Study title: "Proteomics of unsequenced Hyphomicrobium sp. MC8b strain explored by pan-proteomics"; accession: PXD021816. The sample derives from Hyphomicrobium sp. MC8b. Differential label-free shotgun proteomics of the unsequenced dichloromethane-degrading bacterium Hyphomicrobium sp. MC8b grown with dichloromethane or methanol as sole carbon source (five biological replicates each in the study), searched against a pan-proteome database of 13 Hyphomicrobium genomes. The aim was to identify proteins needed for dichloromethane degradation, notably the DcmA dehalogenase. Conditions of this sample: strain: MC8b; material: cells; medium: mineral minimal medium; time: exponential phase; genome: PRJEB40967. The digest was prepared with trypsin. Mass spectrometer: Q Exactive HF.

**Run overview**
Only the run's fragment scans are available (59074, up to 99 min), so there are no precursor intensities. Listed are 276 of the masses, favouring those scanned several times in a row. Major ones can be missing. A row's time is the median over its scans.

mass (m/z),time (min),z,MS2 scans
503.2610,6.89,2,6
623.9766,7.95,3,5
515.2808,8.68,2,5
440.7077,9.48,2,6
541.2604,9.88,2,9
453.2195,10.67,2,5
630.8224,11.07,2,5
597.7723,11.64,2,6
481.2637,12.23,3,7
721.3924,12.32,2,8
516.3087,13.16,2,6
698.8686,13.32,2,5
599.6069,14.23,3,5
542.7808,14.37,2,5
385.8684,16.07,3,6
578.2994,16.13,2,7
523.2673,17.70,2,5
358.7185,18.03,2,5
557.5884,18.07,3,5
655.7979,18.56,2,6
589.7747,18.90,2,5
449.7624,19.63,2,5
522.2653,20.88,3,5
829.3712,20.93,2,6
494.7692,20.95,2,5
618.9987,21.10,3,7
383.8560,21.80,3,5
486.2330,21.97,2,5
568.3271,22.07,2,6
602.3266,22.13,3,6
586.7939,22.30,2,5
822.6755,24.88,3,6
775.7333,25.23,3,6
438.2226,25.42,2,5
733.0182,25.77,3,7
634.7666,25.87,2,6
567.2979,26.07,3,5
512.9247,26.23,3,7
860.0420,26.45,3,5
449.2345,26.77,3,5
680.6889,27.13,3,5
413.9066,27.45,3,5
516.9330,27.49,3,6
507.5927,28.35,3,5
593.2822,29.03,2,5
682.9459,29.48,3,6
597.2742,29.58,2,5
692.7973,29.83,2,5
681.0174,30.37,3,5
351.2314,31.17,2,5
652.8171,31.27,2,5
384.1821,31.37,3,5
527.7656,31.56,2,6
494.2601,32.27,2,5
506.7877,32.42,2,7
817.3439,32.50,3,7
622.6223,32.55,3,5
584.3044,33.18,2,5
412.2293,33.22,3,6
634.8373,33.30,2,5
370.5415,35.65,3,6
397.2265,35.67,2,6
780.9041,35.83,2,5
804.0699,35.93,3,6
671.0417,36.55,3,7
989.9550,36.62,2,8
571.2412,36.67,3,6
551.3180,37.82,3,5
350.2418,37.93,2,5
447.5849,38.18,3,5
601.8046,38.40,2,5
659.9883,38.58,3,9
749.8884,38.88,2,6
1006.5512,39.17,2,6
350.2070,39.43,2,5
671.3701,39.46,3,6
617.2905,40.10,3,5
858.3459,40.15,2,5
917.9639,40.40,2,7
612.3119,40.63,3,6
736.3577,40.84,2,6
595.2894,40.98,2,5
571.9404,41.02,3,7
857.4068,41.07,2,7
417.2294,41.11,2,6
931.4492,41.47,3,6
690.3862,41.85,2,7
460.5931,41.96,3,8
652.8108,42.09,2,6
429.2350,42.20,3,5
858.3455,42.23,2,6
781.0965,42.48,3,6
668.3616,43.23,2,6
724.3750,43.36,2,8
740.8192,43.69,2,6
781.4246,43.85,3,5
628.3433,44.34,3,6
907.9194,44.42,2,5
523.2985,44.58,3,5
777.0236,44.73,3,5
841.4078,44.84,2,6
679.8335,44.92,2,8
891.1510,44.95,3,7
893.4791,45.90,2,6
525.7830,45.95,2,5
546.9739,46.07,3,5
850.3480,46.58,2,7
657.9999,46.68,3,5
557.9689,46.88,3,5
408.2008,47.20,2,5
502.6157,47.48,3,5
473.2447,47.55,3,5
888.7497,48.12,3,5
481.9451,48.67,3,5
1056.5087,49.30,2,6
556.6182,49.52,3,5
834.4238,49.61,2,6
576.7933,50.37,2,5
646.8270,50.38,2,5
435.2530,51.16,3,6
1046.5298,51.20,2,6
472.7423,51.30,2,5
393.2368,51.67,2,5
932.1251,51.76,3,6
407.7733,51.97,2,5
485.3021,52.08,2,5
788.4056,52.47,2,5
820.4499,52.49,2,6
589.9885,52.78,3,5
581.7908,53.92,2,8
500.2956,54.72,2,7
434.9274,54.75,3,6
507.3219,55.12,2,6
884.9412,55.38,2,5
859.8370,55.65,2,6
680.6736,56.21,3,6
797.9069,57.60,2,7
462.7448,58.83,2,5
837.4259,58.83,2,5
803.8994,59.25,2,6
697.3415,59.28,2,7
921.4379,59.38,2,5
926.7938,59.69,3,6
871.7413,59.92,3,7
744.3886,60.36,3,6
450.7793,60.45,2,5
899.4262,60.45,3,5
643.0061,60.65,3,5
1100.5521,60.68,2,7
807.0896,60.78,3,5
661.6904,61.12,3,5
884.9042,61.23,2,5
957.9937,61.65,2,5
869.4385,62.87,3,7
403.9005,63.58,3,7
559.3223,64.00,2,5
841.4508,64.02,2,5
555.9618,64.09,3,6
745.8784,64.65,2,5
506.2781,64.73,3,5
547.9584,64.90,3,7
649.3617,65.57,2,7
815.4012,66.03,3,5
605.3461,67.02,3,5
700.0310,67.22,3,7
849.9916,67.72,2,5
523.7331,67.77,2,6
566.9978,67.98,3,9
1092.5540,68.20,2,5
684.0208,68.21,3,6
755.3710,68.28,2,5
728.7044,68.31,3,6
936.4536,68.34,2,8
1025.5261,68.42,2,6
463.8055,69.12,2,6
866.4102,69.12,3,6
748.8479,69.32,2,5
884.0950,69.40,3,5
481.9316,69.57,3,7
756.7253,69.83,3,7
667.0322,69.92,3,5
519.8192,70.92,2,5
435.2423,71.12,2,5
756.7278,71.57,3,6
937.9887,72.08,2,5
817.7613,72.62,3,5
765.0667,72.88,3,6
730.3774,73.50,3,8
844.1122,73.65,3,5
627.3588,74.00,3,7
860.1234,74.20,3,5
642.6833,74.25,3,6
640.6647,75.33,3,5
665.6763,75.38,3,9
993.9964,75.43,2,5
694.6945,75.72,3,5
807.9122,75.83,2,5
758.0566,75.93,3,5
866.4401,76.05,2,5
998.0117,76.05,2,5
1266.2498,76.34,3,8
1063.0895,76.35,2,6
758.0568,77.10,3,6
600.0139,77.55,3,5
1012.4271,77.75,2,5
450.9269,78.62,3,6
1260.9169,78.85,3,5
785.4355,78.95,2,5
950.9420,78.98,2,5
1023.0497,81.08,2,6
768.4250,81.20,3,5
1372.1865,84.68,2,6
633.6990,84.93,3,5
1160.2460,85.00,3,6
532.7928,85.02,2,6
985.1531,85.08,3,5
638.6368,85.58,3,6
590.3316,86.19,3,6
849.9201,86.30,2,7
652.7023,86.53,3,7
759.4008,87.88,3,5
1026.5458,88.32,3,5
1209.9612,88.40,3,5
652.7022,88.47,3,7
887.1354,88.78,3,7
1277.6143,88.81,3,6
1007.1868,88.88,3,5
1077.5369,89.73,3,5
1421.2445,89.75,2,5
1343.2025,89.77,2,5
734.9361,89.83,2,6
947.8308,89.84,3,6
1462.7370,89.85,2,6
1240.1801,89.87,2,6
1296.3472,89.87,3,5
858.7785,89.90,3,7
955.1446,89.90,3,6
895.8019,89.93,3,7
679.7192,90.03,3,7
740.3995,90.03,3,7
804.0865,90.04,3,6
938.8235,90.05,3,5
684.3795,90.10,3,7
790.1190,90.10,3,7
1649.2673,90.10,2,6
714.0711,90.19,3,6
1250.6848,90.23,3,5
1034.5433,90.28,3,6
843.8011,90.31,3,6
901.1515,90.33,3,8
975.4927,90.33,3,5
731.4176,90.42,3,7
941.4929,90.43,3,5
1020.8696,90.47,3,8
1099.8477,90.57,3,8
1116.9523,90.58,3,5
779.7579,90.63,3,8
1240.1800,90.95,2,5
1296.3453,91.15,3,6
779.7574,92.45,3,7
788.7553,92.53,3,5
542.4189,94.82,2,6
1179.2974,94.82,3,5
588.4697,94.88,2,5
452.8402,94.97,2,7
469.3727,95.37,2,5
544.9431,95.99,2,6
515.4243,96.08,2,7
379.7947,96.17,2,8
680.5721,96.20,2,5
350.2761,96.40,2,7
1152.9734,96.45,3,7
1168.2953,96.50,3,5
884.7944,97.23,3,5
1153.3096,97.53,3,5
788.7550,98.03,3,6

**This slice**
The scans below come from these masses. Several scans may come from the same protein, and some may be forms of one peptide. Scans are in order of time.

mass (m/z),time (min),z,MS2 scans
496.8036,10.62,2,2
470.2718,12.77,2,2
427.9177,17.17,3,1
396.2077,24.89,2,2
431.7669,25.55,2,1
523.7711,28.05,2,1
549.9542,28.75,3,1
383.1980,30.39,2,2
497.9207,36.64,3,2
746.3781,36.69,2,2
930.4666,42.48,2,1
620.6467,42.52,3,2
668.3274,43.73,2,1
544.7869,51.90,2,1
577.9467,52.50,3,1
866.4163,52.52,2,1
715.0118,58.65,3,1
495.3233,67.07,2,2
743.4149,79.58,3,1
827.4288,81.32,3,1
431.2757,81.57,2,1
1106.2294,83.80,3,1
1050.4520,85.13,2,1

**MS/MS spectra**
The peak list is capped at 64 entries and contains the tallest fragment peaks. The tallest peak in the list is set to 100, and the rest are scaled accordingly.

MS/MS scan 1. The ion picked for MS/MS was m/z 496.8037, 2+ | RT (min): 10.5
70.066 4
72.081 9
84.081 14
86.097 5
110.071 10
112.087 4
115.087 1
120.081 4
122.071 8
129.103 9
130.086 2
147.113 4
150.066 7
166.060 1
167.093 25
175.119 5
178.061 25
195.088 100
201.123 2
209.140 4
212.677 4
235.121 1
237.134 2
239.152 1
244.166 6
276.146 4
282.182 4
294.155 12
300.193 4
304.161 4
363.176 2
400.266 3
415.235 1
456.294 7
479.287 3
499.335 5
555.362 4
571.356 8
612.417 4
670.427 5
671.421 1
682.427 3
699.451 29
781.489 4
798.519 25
Ions assigned:
imm. P	70.07
imm. V	72.08
imm. K-NH3	84.08
imm. L/I	86.10
imm. H	110.07
imm. R-NH3	112.09
y1-H2O+	129.10
y1-NH3+	130.09
y1+	147.11
a2+	167.09
b2+	195.09
SL internal	201.12
HV-CO internal	209.14
HV internal	237.13
y2+	244.17
b3-H2O+	276.15
VSL-H2O internal	282.18
b3+	294.16
VSL internal	300.19
b4-H2O+	363.18
y3+	400.27
b8-NH3++	415.24
SLVR internal	456.29
y4+	499.34
y5+	612.42
y6-NH3+	682.43
y6+	699.45
y7-NH3+	781.49
y7+	798.52
Top candidate: GHVSLVRPK (high, 99%)
Source protein: NADH:flavin oxidoreductase/NADH oxidase N-terminal domain-containing protein (SAMN04488557_0751, A0A1I7MYB3, Hyphomicrobium facile)

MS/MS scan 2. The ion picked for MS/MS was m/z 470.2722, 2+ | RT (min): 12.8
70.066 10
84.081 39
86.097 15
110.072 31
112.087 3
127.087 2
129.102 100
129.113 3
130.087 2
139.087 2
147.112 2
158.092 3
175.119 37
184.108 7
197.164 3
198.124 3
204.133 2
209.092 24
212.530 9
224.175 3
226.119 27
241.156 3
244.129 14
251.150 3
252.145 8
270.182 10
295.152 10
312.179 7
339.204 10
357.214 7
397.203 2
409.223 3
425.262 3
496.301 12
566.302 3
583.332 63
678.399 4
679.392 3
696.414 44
Ions assigned:
imm. K-NH3	84.08
imm. L/I	86.10
imm. H	110.07
imm. R-NH3	112.09
imm. R	129.11
y1-NH3+	158.09
y1+	175.12
b2-H2O+	226.12
b2+	244.13
LH internal	251.15
y2-NH3+	295.15
y2+	312.18
b3-H2O+	339.20
b3+	357.21
SALH internal	409.22
y3+	425.26
y4+	496.30
y5-NH3+	566.30
y5+	583.33
y6-H2O+	678.40
y6-NH3+	679.39
y6+	696.41
Top candidate: DKLSALHR (high, 99%)
Source protein: Response regulator receiver domain-containing protein (SAMN04488557_3938, A0A1I7NW91, Hyphomicrobium facile)

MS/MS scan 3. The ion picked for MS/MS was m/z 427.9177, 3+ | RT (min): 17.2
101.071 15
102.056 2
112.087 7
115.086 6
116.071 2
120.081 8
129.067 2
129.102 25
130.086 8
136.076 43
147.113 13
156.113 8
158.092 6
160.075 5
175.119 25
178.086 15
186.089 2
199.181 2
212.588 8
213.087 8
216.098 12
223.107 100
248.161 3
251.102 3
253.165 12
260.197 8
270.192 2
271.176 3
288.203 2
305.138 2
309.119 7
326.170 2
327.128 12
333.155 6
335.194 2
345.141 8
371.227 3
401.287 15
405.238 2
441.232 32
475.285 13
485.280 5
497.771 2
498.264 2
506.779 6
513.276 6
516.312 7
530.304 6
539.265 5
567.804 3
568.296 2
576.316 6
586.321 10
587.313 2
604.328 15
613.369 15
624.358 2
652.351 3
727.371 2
Ions assigned:
imm. E	102.06
imm. R-NH3	112.09
y1-NH3+	158.09
y1+	175.12
b2-NH3+	253.17
b2+	270.19
y2-NH3+	271.18
y2+	288.20
PDI internal	326.17
b5++	335.19
y3+	401.29
b7++	441.23
a4+	485.28
b8++	497.77
y8-NH3++	498.26
y8++	506.78
b4+	513.28
y4+	516.31
y9-NH3++	576.32
y5+	613.37
b5-NH3+	652.35
Top candidate: IRNERPDIIR (high, 99%)
Source protein: Response regulator receiver domain-containing protein (SAMN04488557_3938, A0A1I7NW91, Hyphomicrobium facile)

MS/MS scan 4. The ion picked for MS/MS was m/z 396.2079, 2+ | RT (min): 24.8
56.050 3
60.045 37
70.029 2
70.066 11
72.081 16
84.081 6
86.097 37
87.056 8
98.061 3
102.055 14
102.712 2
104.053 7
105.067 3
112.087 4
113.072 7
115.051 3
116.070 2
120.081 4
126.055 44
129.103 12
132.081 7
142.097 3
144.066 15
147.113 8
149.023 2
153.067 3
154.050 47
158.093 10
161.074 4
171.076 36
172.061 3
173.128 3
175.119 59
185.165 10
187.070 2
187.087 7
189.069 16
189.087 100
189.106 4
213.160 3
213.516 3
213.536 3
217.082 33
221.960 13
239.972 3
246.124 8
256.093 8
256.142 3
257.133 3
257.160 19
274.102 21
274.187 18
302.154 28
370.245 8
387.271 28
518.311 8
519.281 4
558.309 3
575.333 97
Ions assigned:
a1+	60.05
imm. V	72.08
imm. L/I	86.10
imm. E	102.06
imm. M	104.05
imm. R-NH3	112.09
y1-NH3+	158.09
GM-CO internal	161.07
y1+	175.12
LV-CO internal	185.17
EG internal	187.07
GM internal	189.07
a2+	189.09
LV internal	213.16
b2+	217.08
b3-H2O+	256.09
y2-NH3+	257.16
b3+	274.10
y2+	274.19
GML internal	302.15
y3-NH3+	370.25
y3+	387.27
y4+	518.31
y5-NH3+	558.31
y5+	575.33
Top candidate: SEGMLVR (high, 98%)
Source protein: Leucine--tRNA ligase (leuS, A0A1I7NSD5, Hyphomicrobium facile)

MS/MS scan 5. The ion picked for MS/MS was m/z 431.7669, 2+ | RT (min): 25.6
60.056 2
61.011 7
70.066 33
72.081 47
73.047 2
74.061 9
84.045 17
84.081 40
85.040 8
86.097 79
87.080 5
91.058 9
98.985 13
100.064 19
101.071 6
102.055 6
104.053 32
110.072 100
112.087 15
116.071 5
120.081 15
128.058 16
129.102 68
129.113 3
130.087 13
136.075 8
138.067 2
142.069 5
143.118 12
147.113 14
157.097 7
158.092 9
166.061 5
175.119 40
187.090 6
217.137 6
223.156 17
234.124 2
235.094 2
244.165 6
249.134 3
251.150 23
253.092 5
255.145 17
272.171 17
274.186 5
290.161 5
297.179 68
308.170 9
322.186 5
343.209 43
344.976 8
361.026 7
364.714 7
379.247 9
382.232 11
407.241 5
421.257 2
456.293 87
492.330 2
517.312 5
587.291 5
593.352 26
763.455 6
Ions assigned:
imm. P	70.07
imm. V	72.08
imm. L/I	86.10
imm. H	110.07
imm. R-NH3	112.09
a2+	129.10
imm. R	129.11
b2+	157.10
y1-NH3+	158.09
y1+	175.12
LH-CO internal	223.16
LH internal	251.15
y2-NH3+	255.15
y2+	272.17
y5++	297.18
GLH internal	308.17
HLA internal	322.19
y3+	343.21
a4+	379.25
y7++	382.23
b4+	407.24
GLHL internal	421.26
y4+	456.29
y5+	593.35
y7+	763.46
Top candidate: VGLHLAPR (high, 99%)
Source protein: NADH:flavin oxidoreductase/NADH oxidase N-terminal domain-containing protein (SAMN04488557_0751, A0A1I7MYB3, Hyphomicrobium facile)

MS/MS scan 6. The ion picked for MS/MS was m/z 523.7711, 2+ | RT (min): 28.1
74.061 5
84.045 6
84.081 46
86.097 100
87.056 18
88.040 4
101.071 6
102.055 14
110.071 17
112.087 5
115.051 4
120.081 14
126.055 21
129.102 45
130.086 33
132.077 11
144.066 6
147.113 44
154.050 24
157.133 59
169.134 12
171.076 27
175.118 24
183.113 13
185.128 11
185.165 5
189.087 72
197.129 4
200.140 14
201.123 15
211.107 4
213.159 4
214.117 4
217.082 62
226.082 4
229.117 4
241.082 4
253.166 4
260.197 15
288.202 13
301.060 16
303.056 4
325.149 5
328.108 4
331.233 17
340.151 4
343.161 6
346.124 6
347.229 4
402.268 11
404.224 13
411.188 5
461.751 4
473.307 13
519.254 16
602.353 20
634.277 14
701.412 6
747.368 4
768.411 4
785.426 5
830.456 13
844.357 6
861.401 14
Ions assigned:
imm. E-H2O	84.05
imm. K-NH3	84.08
imm. L/I	86.10
imm. E	102.06
y1-H2O+	129.10
y1-NH3+	130.09
y1+	147.11
AL-CO internal	157.13
AL internal	185.13
a2+	189.09
EV-CO internal	201.12
EV-H2O internal	211.11
AAA internal	214.12
b2+	217.08
EV internal	229.12
y2+	260.20
b3-H2O+	328.11
y3+	331.23
EAAA internal	343.16
b3+	346.12
y4+	402.27
y5+	473.31
y6+	602.35
y7+	701.41
y8+	830.46
Top candidate: SEEVEAAALK (high, 99%)
Source protein: a variant or close relative of Leucine--tRNA ligase (leuS, A0A1I7NSD5, Hyphomicrobium facile)

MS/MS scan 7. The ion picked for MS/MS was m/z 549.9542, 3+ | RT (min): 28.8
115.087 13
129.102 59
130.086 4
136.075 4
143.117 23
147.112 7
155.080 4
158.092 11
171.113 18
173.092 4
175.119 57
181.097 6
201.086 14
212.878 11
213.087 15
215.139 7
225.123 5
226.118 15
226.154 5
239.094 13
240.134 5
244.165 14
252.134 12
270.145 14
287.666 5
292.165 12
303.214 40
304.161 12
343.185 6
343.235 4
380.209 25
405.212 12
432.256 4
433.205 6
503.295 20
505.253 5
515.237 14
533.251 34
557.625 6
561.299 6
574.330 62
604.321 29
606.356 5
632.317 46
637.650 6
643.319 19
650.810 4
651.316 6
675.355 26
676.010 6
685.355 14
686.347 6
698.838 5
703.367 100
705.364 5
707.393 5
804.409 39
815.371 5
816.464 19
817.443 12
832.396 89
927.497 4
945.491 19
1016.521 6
Ions assigned: none made
Top candidate: no confident match

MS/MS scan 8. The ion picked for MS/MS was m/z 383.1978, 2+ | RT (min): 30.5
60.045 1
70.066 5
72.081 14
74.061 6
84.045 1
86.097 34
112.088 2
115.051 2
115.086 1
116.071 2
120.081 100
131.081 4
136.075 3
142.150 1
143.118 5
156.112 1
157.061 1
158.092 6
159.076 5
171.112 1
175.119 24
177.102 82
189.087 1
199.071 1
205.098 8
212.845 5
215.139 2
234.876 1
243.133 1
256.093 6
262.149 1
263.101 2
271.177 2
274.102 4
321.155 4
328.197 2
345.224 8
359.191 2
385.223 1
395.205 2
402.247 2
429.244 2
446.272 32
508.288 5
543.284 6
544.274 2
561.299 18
Ions assigned:
imm. T	74.06
imm. L/I	86.10
imm. R-NH3	112.09
imm. F	120.08
TG-CO internal	131.08
GI-CO internal	143.12
y1-NH3+	158.09
TG internal	159.08
GI internal	171.11
y1+	175.12
a2+	177.10
b2+	205.10
DTG-H2O internal	256.09
FD internal	263.10
y2-NH3+	271.18
DTG internal	274.10
y3-NH3+	328.20
y3+	345.22
y4-NH3+	429.24
y4+	446.27
y5-H2O+	543.28
y5-NH3+	544.27
y5+	561.30
Top candidate: GFDTGIR (medium, 75%); alternatively something else (very low, 25%)
Source protein: a variant or close relative of Leucine--tRNA ligase (leuS, A0A1I7NSD5, Hyphomicrobium facile), if the peptide is right

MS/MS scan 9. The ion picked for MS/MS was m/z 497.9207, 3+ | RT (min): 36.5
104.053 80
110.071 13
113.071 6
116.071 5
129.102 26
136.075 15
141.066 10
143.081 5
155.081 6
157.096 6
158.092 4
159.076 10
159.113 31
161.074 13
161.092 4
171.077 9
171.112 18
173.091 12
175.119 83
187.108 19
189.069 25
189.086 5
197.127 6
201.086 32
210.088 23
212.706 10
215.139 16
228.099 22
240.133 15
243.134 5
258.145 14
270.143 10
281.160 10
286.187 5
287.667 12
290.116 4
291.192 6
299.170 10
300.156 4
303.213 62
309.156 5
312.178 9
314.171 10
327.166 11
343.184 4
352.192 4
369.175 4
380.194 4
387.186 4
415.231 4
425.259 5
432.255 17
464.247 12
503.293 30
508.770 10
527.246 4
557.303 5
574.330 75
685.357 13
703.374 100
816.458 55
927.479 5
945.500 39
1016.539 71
Ions assigned: none made
Top candidate: no reliable match

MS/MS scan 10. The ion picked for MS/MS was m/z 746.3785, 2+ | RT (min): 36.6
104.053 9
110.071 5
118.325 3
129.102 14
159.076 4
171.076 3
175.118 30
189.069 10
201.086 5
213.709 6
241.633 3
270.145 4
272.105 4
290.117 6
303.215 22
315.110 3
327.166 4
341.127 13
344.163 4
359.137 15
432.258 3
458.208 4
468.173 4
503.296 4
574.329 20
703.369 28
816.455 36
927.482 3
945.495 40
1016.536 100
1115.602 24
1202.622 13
Ions assigned: none made
Top candidate: no peptide assigned

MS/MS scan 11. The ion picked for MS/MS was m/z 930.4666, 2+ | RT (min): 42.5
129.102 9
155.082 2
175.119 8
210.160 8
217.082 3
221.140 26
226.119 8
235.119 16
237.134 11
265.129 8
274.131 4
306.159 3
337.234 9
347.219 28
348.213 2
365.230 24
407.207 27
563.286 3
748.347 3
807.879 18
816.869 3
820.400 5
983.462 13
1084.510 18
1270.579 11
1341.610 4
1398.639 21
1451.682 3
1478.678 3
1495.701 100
Ions assigned:
PG internal	155.08
y1+	175.12
b2-H2O+	210.16
DT internal	217.08
PGA internal	226.12
HP internal	235.12
VH internal	237.13
y2+	306.16
a3+	337.23
b3-H2O+	347.22
b3+	365.23
y3+	407.21
y13++	748.35
y14-H2O++	807.88
y7+	820.40
y8+	983.46
y9+	1084.51
y10+	1270.58
y11+	1341.61
y12+	1398.64
y13-NH3+	1478.68
y13+	1495.70
Top candidate: KVHPGAWTYANIDTMR (high, 99%)
Source protein: Leucine--tRNA ligase (leuS, A0A1I7NSD5, Hyphomicrobium facile)

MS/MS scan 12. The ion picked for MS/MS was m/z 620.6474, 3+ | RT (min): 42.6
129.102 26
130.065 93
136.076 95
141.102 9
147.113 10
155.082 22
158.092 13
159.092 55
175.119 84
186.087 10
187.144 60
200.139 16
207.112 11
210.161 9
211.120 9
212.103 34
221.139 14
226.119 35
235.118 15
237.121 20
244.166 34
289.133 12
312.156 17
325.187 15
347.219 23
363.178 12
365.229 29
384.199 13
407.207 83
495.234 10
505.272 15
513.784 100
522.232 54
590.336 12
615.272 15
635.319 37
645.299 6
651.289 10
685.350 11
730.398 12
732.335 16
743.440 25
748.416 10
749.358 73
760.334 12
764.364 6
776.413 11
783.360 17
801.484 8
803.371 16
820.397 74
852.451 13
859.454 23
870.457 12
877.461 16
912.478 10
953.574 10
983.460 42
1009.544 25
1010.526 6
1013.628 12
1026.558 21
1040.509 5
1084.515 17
The same neutral mass as scan 11, in a different charge state and at about the same time. Shared peaks include scan 11's b3+, y1+, y3+, y7+, y8+ and y9+.
Ions assigned:
imm. Y	136.08
PG internal	155.08
y1-NH3+	158.09
imm. W	159.09
y1+	175.12
AN internal	186.09
b2-H2O+	210.16
PGA internal	226.12
HP internal	235.12
y2-NH3+	289.13
b3-H2O+	347.22
HPGA internal	363.18
b3+	365.23
y3+	407.21
y4+	522.23
b6+	590.34
y5+	635.32
y6-NH3+	732.34
y6+	749.36
b7+	776.41
y7-NH3+	803.37
y7+	820.40
b8-H2O+	859.45
b8+	877.46
y8+	983.46
y9+	1084.52
Top candidate: KVHPGAWTYANIDTMR (high, 99%)
Source protein: Leucine--tRNA ligase (leuS, A0A1I7NSD5, Hyphomicrobium facile)

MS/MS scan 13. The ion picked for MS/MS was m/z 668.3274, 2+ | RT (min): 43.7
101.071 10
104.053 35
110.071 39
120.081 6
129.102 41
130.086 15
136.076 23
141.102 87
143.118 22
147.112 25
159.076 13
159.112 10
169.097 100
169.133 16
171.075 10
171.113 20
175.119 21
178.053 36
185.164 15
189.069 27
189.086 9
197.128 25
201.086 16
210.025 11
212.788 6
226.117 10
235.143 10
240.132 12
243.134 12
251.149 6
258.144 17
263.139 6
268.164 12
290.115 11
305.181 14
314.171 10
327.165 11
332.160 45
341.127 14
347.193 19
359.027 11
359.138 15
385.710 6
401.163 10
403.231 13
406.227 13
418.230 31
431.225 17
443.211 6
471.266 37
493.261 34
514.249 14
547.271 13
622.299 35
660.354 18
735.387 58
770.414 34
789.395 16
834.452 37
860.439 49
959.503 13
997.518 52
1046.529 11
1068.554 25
Ions assigned: none made
Top candidate: no peptide assigned

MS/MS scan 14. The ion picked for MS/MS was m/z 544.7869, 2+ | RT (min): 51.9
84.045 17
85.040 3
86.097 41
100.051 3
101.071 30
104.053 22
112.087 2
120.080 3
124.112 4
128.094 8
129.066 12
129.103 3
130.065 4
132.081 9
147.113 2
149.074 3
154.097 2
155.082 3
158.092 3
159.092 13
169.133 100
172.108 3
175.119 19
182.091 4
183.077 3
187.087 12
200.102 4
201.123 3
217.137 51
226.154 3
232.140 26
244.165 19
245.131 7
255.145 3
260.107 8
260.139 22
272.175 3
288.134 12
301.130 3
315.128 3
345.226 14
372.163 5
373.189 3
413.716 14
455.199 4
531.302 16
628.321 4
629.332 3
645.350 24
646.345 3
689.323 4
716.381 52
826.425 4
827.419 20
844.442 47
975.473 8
Ions assigned:
imm. Q-NH3	84.05
imm. L/I	86.10
imm. Q	101.07
imm. M	104.05
imm. R-NH3	112.09
y1-NH3+	158.09
imm. W	159.09
QA-CO internal	172.11
y1+	175.12
QA internal	200.10
a2+	217.14
y2+	232.14
b2+	245.13
MQ internal	260.11
NW internal	301.13
y3+	345.23
ANW internal	372.16
b3+	373.19
y4+	531.30
y5-NH3+	628.32
y5+	645.35
y6+	716.38
y7-NH3+	827.42
y7+	844.44
y8+	975.47
Top candidate: LMQANWIGR (high, 99%)
Source protein: Leucine--tRNA ligase (leuS, A0A1I7NSD5, Hyphomicrobium facile)

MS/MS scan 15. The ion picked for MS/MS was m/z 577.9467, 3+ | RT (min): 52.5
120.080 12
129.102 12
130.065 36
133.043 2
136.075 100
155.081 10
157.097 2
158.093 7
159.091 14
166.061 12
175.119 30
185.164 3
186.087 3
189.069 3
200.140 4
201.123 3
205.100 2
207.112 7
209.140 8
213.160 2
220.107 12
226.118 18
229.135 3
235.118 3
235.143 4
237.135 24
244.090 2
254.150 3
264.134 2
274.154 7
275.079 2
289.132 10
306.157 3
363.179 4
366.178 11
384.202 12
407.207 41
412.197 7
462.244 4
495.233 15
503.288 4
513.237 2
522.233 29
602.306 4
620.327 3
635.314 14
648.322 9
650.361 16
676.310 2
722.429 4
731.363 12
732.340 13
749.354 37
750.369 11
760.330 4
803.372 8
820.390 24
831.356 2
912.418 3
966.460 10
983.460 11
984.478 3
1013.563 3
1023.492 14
Compared with scan 11, this peptide measures about 128.10 Da lighter. The peaks in common include that scan's y1+, y2+, y3+ and y7+. Shifted by that mass: that scan's b3+ to 237.14 (b2+ here).
Ions assigned:
imm. Y	136.08
PG internal	155.08
y1-NH3+	158.09
imm. W	159.09
y1+	175.12
AN internal	186.09
a2+	209.14
PGA internal	226.12
HP internal	235.12
b2+	237.14
y2-NH3+	289.13
y2+	306.16
b7-H2O++	366.18
y3+	407.21
PGAW internal	412.20
b5+	462.24
y4+	522.23
a6+	620.33
y5+	635.31
b6+	648.32
PGAWTY internal	676.31
b7-H2O+	731.36
y6-NH3+	732.34
y6+	749.35
y7-NH3+	803.37
y7+	820.39
b8+	912.42
b9+	983.46
Top candidate: VHPGAWTYANIDTMR (high, 99%)
Source protein: Leucine--tRNA ligase (leuS, A0A1I7NSD5, Hyphomicrobium facile)

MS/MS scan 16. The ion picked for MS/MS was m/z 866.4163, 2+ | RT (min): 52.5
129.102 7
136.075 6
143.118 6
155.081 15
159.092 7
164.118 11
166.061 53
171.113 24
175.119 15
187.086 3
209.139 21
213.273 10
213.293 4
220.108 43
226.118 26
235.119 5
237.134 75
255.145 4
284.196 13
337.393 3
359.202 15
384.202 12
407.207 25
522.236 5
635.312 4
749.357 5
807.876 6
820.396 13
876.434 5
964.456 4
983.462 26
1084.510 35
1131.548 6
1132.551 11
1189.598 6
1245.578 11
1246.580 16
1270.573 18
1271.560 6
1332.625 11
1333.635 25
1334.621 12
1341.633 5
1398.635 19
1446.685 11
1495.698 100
The same neutral mass as scan 15, at another charge and at about the same time. Shared peaks include scan 15's b2+, b9+, y1+, y3+, y4+, y5+, y6+ and y7+.
Ions assigned:
imm. Y	136.08
PG internal	155.08
imm. W	159.09
y1+	175.12
a2+	209.14
PGA internal	226.12
HP internal	235.12
b2+	237.13
y3+	407.21
y4+	522.24
y5+	635.31
y6+	749.36
y14-H2O++	807.88
y7+	820.40
b9+	983.46
y9+	1084.51
y10+	1270.57
y11+	1341.63
y12+	1398.64
y13+	1495.70
Top candidate: VHPGAWTYANIDTMR (high, 99%)
Source protein: Leucine--tRNA ligase (leuS, A0A1I7NSD5, Hyphomicrobium facile)

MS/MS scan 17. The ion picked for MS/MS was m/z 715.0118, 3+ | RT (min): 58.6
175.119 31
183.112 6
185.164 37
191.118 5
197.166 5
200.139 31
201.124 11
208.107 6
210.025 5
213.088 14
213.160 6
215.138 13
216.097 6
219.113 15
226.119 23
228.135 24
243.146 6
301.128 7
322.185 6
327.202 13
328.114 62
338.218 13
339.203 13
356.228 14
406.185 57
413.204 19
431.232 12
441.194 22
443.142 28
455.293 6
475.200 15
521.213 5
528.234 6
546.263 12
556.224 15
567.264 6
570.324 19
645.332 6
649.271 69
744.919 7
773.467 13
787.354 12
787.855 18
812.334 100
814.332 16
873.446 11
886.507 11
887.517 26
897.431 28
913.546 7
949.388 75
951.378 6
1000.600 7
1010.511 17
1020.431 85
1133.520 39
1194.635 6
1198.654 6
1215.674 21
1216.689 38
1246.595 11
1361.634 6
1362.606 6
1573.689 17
Ions assigned:
y1+	175.12
LV-CO internal	185.16
NL-CO internal	200.14
DP internal	213.09
LV internal	213.16
b2-NH3+	226.12
NL internal	228.14
b2+	243.15
HY internal	301.13
IAH internal	322.19
NLV internal	327.20
DPD internal	328.11
b3-H2O+	338.22
b3-NH3+	339.20
b3+	356.23
y3+	406.19
PDDI internal	441.19
DPDD internal	443.14
b4+	455.29
y8++	475.20
y4+	521.21
y10++	567.26
b5+	570.32
y6+	649.27
y14++	787.35
y14++ isotope	787.86
y7+	812.33
b8+	897.43
y8+	949.39
b9+	1010.51
y9+	1020.43
y10+	1133.52
b11+	1194.64
y11+	1246.60
y12+	1361.63
y14+	1573.69
Top candidate: KNLVDPDDIIAHYGADC[Carbamidomethyl]AR (high, 99%)
Source protein: Leucine--tRNA ligase (leuS, A0A1I7NSD5, Hyphomicrobium facile)

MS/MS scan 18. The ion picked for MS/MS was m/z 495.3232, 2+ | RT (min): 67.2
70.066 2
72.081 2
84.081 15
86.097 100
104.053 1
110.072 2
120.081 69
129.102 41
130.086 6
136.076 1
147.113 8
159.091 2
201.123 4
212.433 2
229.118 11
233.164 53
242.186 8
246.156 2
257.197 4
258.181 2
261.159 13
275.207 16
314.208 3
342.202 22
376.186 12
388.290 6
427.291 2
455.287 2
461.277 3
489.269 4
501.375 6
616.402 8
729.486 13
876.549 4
Ions assigned:
imm. K-NH3	84.08
imm. L/I	86.10
imm. F	120.08
y1-H2O+	129.10
y1-NH3+	130.09
y1+	147.11
LD-CO internal	201.12
LD internal	229.12
a2+	233.16
LK internal	242.19
y2-H2O+	257.20
y2-NH3+	258.18
b2+	261.16
y2+	275.21
LDL internal	342.20
FLD internal	376.19
y3+	388.29
LDLL internal	455.29
a4+	461.28
b4+	489.27
y4+	501.38
y5+	616.40
y6+	729.49
y7+	876.55
Top candidate: LFLDLLKK (high, 99%)
Source protein: a variant or close relative of Leucine--tRNA ligase (leuS, A0A1I7NSD5, Hyphomicrobium facile)

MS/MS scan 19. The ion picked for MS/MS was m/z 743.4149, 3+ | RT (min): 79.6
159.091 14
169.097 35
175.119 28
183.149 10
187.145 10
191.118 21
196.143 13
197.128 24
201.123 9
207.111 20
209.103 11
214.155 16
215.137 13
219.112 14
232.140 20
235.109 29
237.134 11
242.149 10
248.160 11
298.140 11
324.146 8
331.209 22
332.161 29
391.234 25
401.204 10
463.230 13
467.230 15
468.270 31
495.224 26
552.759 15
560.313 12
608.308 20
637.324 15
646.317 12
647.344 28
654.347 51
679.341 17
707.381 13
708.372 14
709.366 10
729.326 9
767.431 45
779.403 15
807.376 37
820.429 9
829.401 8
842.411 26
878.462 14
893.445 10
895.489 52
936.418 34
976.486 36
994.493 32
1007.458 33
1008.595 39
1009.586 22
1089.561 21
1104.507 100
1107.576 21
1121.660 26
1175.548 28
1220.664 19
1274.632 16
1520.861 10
Ions assigned:
imm. W	159.09
y1+	175.12
a2+	187.15
b2-H2O+	197.13
HA internal	209.10
LQ-CO internal	214.16
b2+	215.14
y2+	232.14
VH internal	237.13
LQ internal	242.15
WH internal	324.15
y3+	331.21
b4+	401.20
y4+	468.27
b6+	637.32
y5+	654.35
b7+	708.37
y6+	767.43
b8+	779.40
y7-NH3+	878.46
b10+	893.45
y7+	895.49
b11-H2O+	976.49
b11+	994.49
b12-H2O+	1089.56
b12+	1107.58
y9+	1121.66
b13+	1220.66
y14+	1520.86
Top candidate: ITDAVHAAGGTILLQLWHVGR (high, 99%)
Source protein: NADH:flavin oxidoreductase/NADH oxidase N-terminal domain-containing protein (SAMN04488557_0751, A0A1I7MYB3, Hyphomicrobium facile)
Apparently also in the isolation window: YALPAYYIVAPAEC[Carbamidomethyl]SSNLAR [z=3] - b2+ 235.11, y5+ 560.31, y6+ 647.34, b6+ 679.34, y7+ 807.38, b7+ 842.41, y8+ 936.42, y9+ 1007.46, y10+ 1104.51, y11+ 1175.55

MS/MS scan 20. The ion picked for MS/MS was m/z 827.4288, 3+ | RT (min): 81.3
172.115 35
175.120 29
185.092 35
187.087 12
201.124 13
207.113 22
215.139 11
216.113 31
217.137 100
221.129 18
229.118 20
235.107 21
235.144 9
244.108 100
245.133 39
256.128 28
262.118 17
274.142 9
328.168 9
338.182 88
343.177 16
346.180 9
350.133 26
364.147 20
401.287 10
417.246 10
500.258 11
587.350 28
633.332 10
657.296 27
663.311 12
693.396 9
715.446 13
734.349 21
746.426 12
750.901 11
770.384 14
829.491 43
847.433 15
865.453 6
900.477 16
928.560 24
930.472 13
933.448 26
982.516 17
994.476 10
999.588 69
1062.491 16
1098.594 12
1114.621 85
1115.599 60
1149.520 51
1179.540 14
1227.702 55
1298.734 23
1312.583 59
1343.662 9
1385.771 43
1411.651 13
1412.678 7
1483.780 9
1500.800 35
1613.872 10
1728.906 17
Ions assigned:
y1+	175.12
DL-CO internal	201.12
AY-CO internal	207.11
LT internal	215.14
a2+	217.14
DL internal	229.12
AY internal	235.11
b2+	245.13
b3-H2O+	328.17
b3+	346.18
YAD internal	350.13
y3+	401.29
b5-H2O+	500.26
y5+	587.35
b6-H2O+	663.31
y13++	693.40
y6+	715.45
b7-H2O+	734.35
y14++	750.90
y7+	829.49
y17++	900.48
y8+	928.56
y9+	999.59
y10+	1114.62
y11+	1227.70
y12+	1298.73
y13+	1385.77
y14-NH3+	1483.78
y14+	1500.80
y15+	1613.87
y16+	1728.91
Top candidate: MLTTAYADLDSAIDAVNKGEILR (high, 99%)
Source protein: Response regulator receiver domain-containing protein (SAMN04488557_3938, A0A1I7NW91, Hyphomicrobium facile)

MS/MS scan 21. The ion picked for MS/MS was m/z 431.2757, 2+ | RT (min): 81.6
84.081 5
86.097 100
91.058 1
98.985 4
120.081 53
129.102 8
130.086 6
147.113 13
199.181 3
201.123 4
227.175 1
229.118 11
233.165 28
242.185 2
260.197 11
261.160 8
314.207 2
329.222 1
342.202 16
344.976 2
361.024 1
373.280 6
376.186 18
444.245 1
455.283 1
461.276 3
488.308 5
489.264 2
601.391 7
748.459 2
Relative to scan 18, the neutral mass is about 128.10 Da lighter. Recurring here: that scan's b2+ and y1+. Shifted by that mass: scan 18's y3+ to 260.20 (y2+ here), y4+ to 373.28 (y3+ here), y5+ to 488.31 (y4+ here), y6+ to 601.39 (y5+ here), y7+ to 748.46 (y6+ here).
Ions assigned:
imm. K-NH3	84.08
imm. L/I	86.10
imm. F	120.08
y1-H2O+	129.10
y1-NH3+	130.09
y1+	147.11
LL-CO internal	199.18
LD-CO internal	201.12
LL internal	227.18
LD internal	229.12
a2+	233.17
y2-H2O+	242.19
y2+	260.20
b2+	261.16
LDL internal	342.20
y3+	373.28
FLD internal	376.19
LDLL internal	455.28
y4+	488.31
y5+	601.39
y6+	748.46
Top candidate: LFLDLLK (high, 99%)
Source protein: a variant or close relative of Leucine--tRNA ligase (leuS, A0A1I7NSD5, Hyphomicrobium facile)

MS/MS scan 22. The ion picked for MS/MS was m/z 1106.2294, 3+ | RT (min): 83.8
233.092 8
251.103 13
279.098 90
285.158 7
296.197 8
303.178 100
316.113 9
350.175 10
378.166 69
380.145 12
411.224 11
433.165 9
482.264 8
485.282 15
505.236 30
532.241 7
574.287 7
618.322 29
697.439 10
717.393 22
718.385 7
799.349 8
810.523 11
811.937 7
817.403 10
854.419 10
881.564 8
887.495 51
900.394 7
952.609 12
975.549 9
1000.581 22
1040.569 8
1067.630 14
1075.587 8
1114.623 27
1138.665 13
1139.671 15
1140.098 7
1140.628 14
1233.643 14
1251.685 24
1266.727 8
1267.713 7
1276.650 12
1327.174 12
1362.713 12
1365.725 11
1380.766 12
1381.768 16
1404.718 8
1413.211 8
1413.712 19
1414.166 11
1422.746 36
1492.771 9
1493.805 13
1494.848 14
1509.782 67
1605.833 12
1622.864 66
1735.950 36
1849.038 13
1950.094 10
Ions assigned:
a2+	251.10
b2+	279.10
y2+	303.18
ADE internal	316.11
a3+	350.18
b3+	378.17
y4+	505.24
b5-H2O+	574.29
y5+	618.32
y6+	717.39
y18++	975.55
y20++	1075.59
y21++	1140.10
y24++	1276.65
y25++	1327.17
y26++	1362.71
y27-NH3++	1404.72
y27++	1413.21
y27++ isotope	1413.71
y18+	1950.09
Top candidate: YDVLTATSADEAESLILSGNHNIALVISDQR picked at isotope +1 (fairly high, 90%)
Source protein: Response regulator receiver domain-containing protein (SAMN04488557_3938, A0A1I7NW91, Hyphomicrobium facile)

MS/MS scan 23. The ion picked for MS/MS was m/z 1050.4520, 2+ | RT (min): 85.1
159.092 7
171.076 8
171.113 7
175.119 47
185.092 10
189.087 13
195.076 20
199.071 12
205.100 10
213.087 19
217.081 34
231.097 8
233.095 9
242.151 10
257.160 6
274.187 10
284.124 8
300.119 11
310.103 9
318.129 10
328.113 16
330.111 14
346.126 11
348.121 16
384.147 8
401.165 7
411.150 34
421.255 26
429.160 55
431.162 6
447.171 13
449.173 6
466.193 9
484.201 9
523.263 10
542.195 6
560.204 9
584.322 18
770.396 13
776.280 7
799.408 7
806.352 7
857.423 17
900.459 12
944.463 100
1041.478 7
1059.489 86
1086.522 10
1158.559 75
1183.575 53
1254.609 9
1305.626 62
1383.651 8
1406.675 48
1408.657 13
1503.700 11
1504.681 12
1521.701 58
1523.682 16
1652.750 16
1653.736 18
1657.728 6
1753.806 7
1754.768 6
Ions assigned:
imm. W	159.09
y1+	175.12
TD-CO internal	189.09
TD-H2O internal	199.07
TM-CO internal	205.10
b2-H2O+	213.09
TD internal	217.08
b2+	231.10
TM internal	233.10
y2-NH3+	257.16
y2+	274.19
a3+	318.13
b3-H2O+	328.11
DTM-H2O internal	330.11
b3+	346.13
DTM internal	348.12
y3+	421.26
b4-H2O+	429.16
b4+	447.17
TDTM internal	449.17
b5-H2O+	560.20
y4+	584.32
y5+	770.40
b7-H2O+	776.28
y6+	857.42
y7+	944.46
y8-H2O+	1041.48
y8+	1059.49
y9+	1158.56
y10+	1305.63
y11+	1406.68
y12-H2O+	1503.70
y12-NH3+	1504.68
y12+	1521.70
y13+	1652.75
y14+	1753.81
Top candidate: ETDTMDTFVDSSWYFVR picked at isotope +1 (fairly high, 90%)
Source protein: Leucine--tRNA ligase (leuS, A0A1I7NSD5, Hyphomicrobium facile)

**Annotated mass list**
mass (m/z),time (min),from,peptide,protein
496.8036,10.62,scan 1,GHVSLVRPK,NADH:flavin oxidoreductase/NADH oxidase N-terminal domain-containing protein (A0A1I7MYB3)
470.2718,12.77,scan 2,DKLSALHR,Response regulator receiver domain-containing protein (A0A1I7NW91)
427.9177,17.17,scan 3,IRNERPDIIR,Response regulator receiver domain-containing protein (A0A1I7NW91)
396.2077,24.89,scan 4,SEGMLVR,leuS
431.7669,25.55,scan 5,VGLHLAPR,NADH:flavin oxidoreductase/NADH oxidase N-terminal domain-containing protein (A0A1I7MYB3)
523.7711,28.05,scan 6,SEEVEAAALK,a variant or close relative of leuS
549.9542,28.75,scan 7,unknown,-
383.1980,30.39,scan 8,GFDTGIR (uncertain),"a variant or close relative of leuS, if the peptide is right"
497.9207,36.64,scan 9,unknown,-
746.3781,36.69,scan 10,unknown,-
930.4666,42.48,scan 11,KVHPGAWTYANIDTMR,leuS
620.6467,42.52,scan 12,KVHPGAWTYANIDTMR,leuS
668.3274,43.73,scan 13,unknown,-
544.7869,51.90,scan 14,LMQANWIGR,leuS
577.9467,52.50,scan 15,VHPGAWTYANIDTMR,leuS
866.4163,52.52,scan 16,VHPGAWTYANIDTMR,leuS
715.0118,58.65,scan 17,KNLVDPDDIIAHYGADC[Carbamidomethyl]AR,leuS
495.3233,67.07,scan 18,LFLDLLKK,a variant or close relative of leuS
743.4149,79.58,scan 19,ITDAVHAAGGTILLQLWHVGR,NADH:flavin oxidoreductase/NADH oxidase N-terminal domain-containing protein (A0A1I7MYB3)
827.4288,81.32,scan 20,MLTTAYADLDSAIDAVNKGEILR,Response regulator receiver domain-containing protein (A0A1I7NW91)
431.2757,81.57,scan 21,LFLDLLK,a variant or close relative of leuS
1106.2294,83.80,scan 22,YDVLTATSADEAESLILSGNHNIALVISDQR picked at isotope +1,Response regulator receiver domain-containing protein (A0A1I7NW91)
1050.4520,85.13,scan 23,ETDTMDTFVDSSWYFVR picked at isotope +1,leuS

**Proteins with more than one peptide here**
- Scans 1, 5 and 19: 3 peptides of NADH:flavin oxidoreductase/NADH oxidase N-terminal domain-containing protein (SAMN04488557_0751, A0A1I7MYB3, Hyphomicrobium facile). These scans cover residues 84-104, 126-134 and 222-229 of its 356 residues.
- Scans 2, 3, 20 and 22: 4 peptides of Response regulator receiver domain-containing protein (SAMN04488557_3938, A0A1I7NW91, Hyphomicrobium facile). These scans cover residues 33-63, 76-108 and 142-149 of its 416 residues.
- Scans 4, 6, 11, 12, 14, 15, 16, 17, 18, 21 and 23: 9 peptides of Leucine--tRNA ligase (leuS, A0A1I7NSD5, Hyphomicrobium facile) or of its close relatives. Scan 8 may belong here too.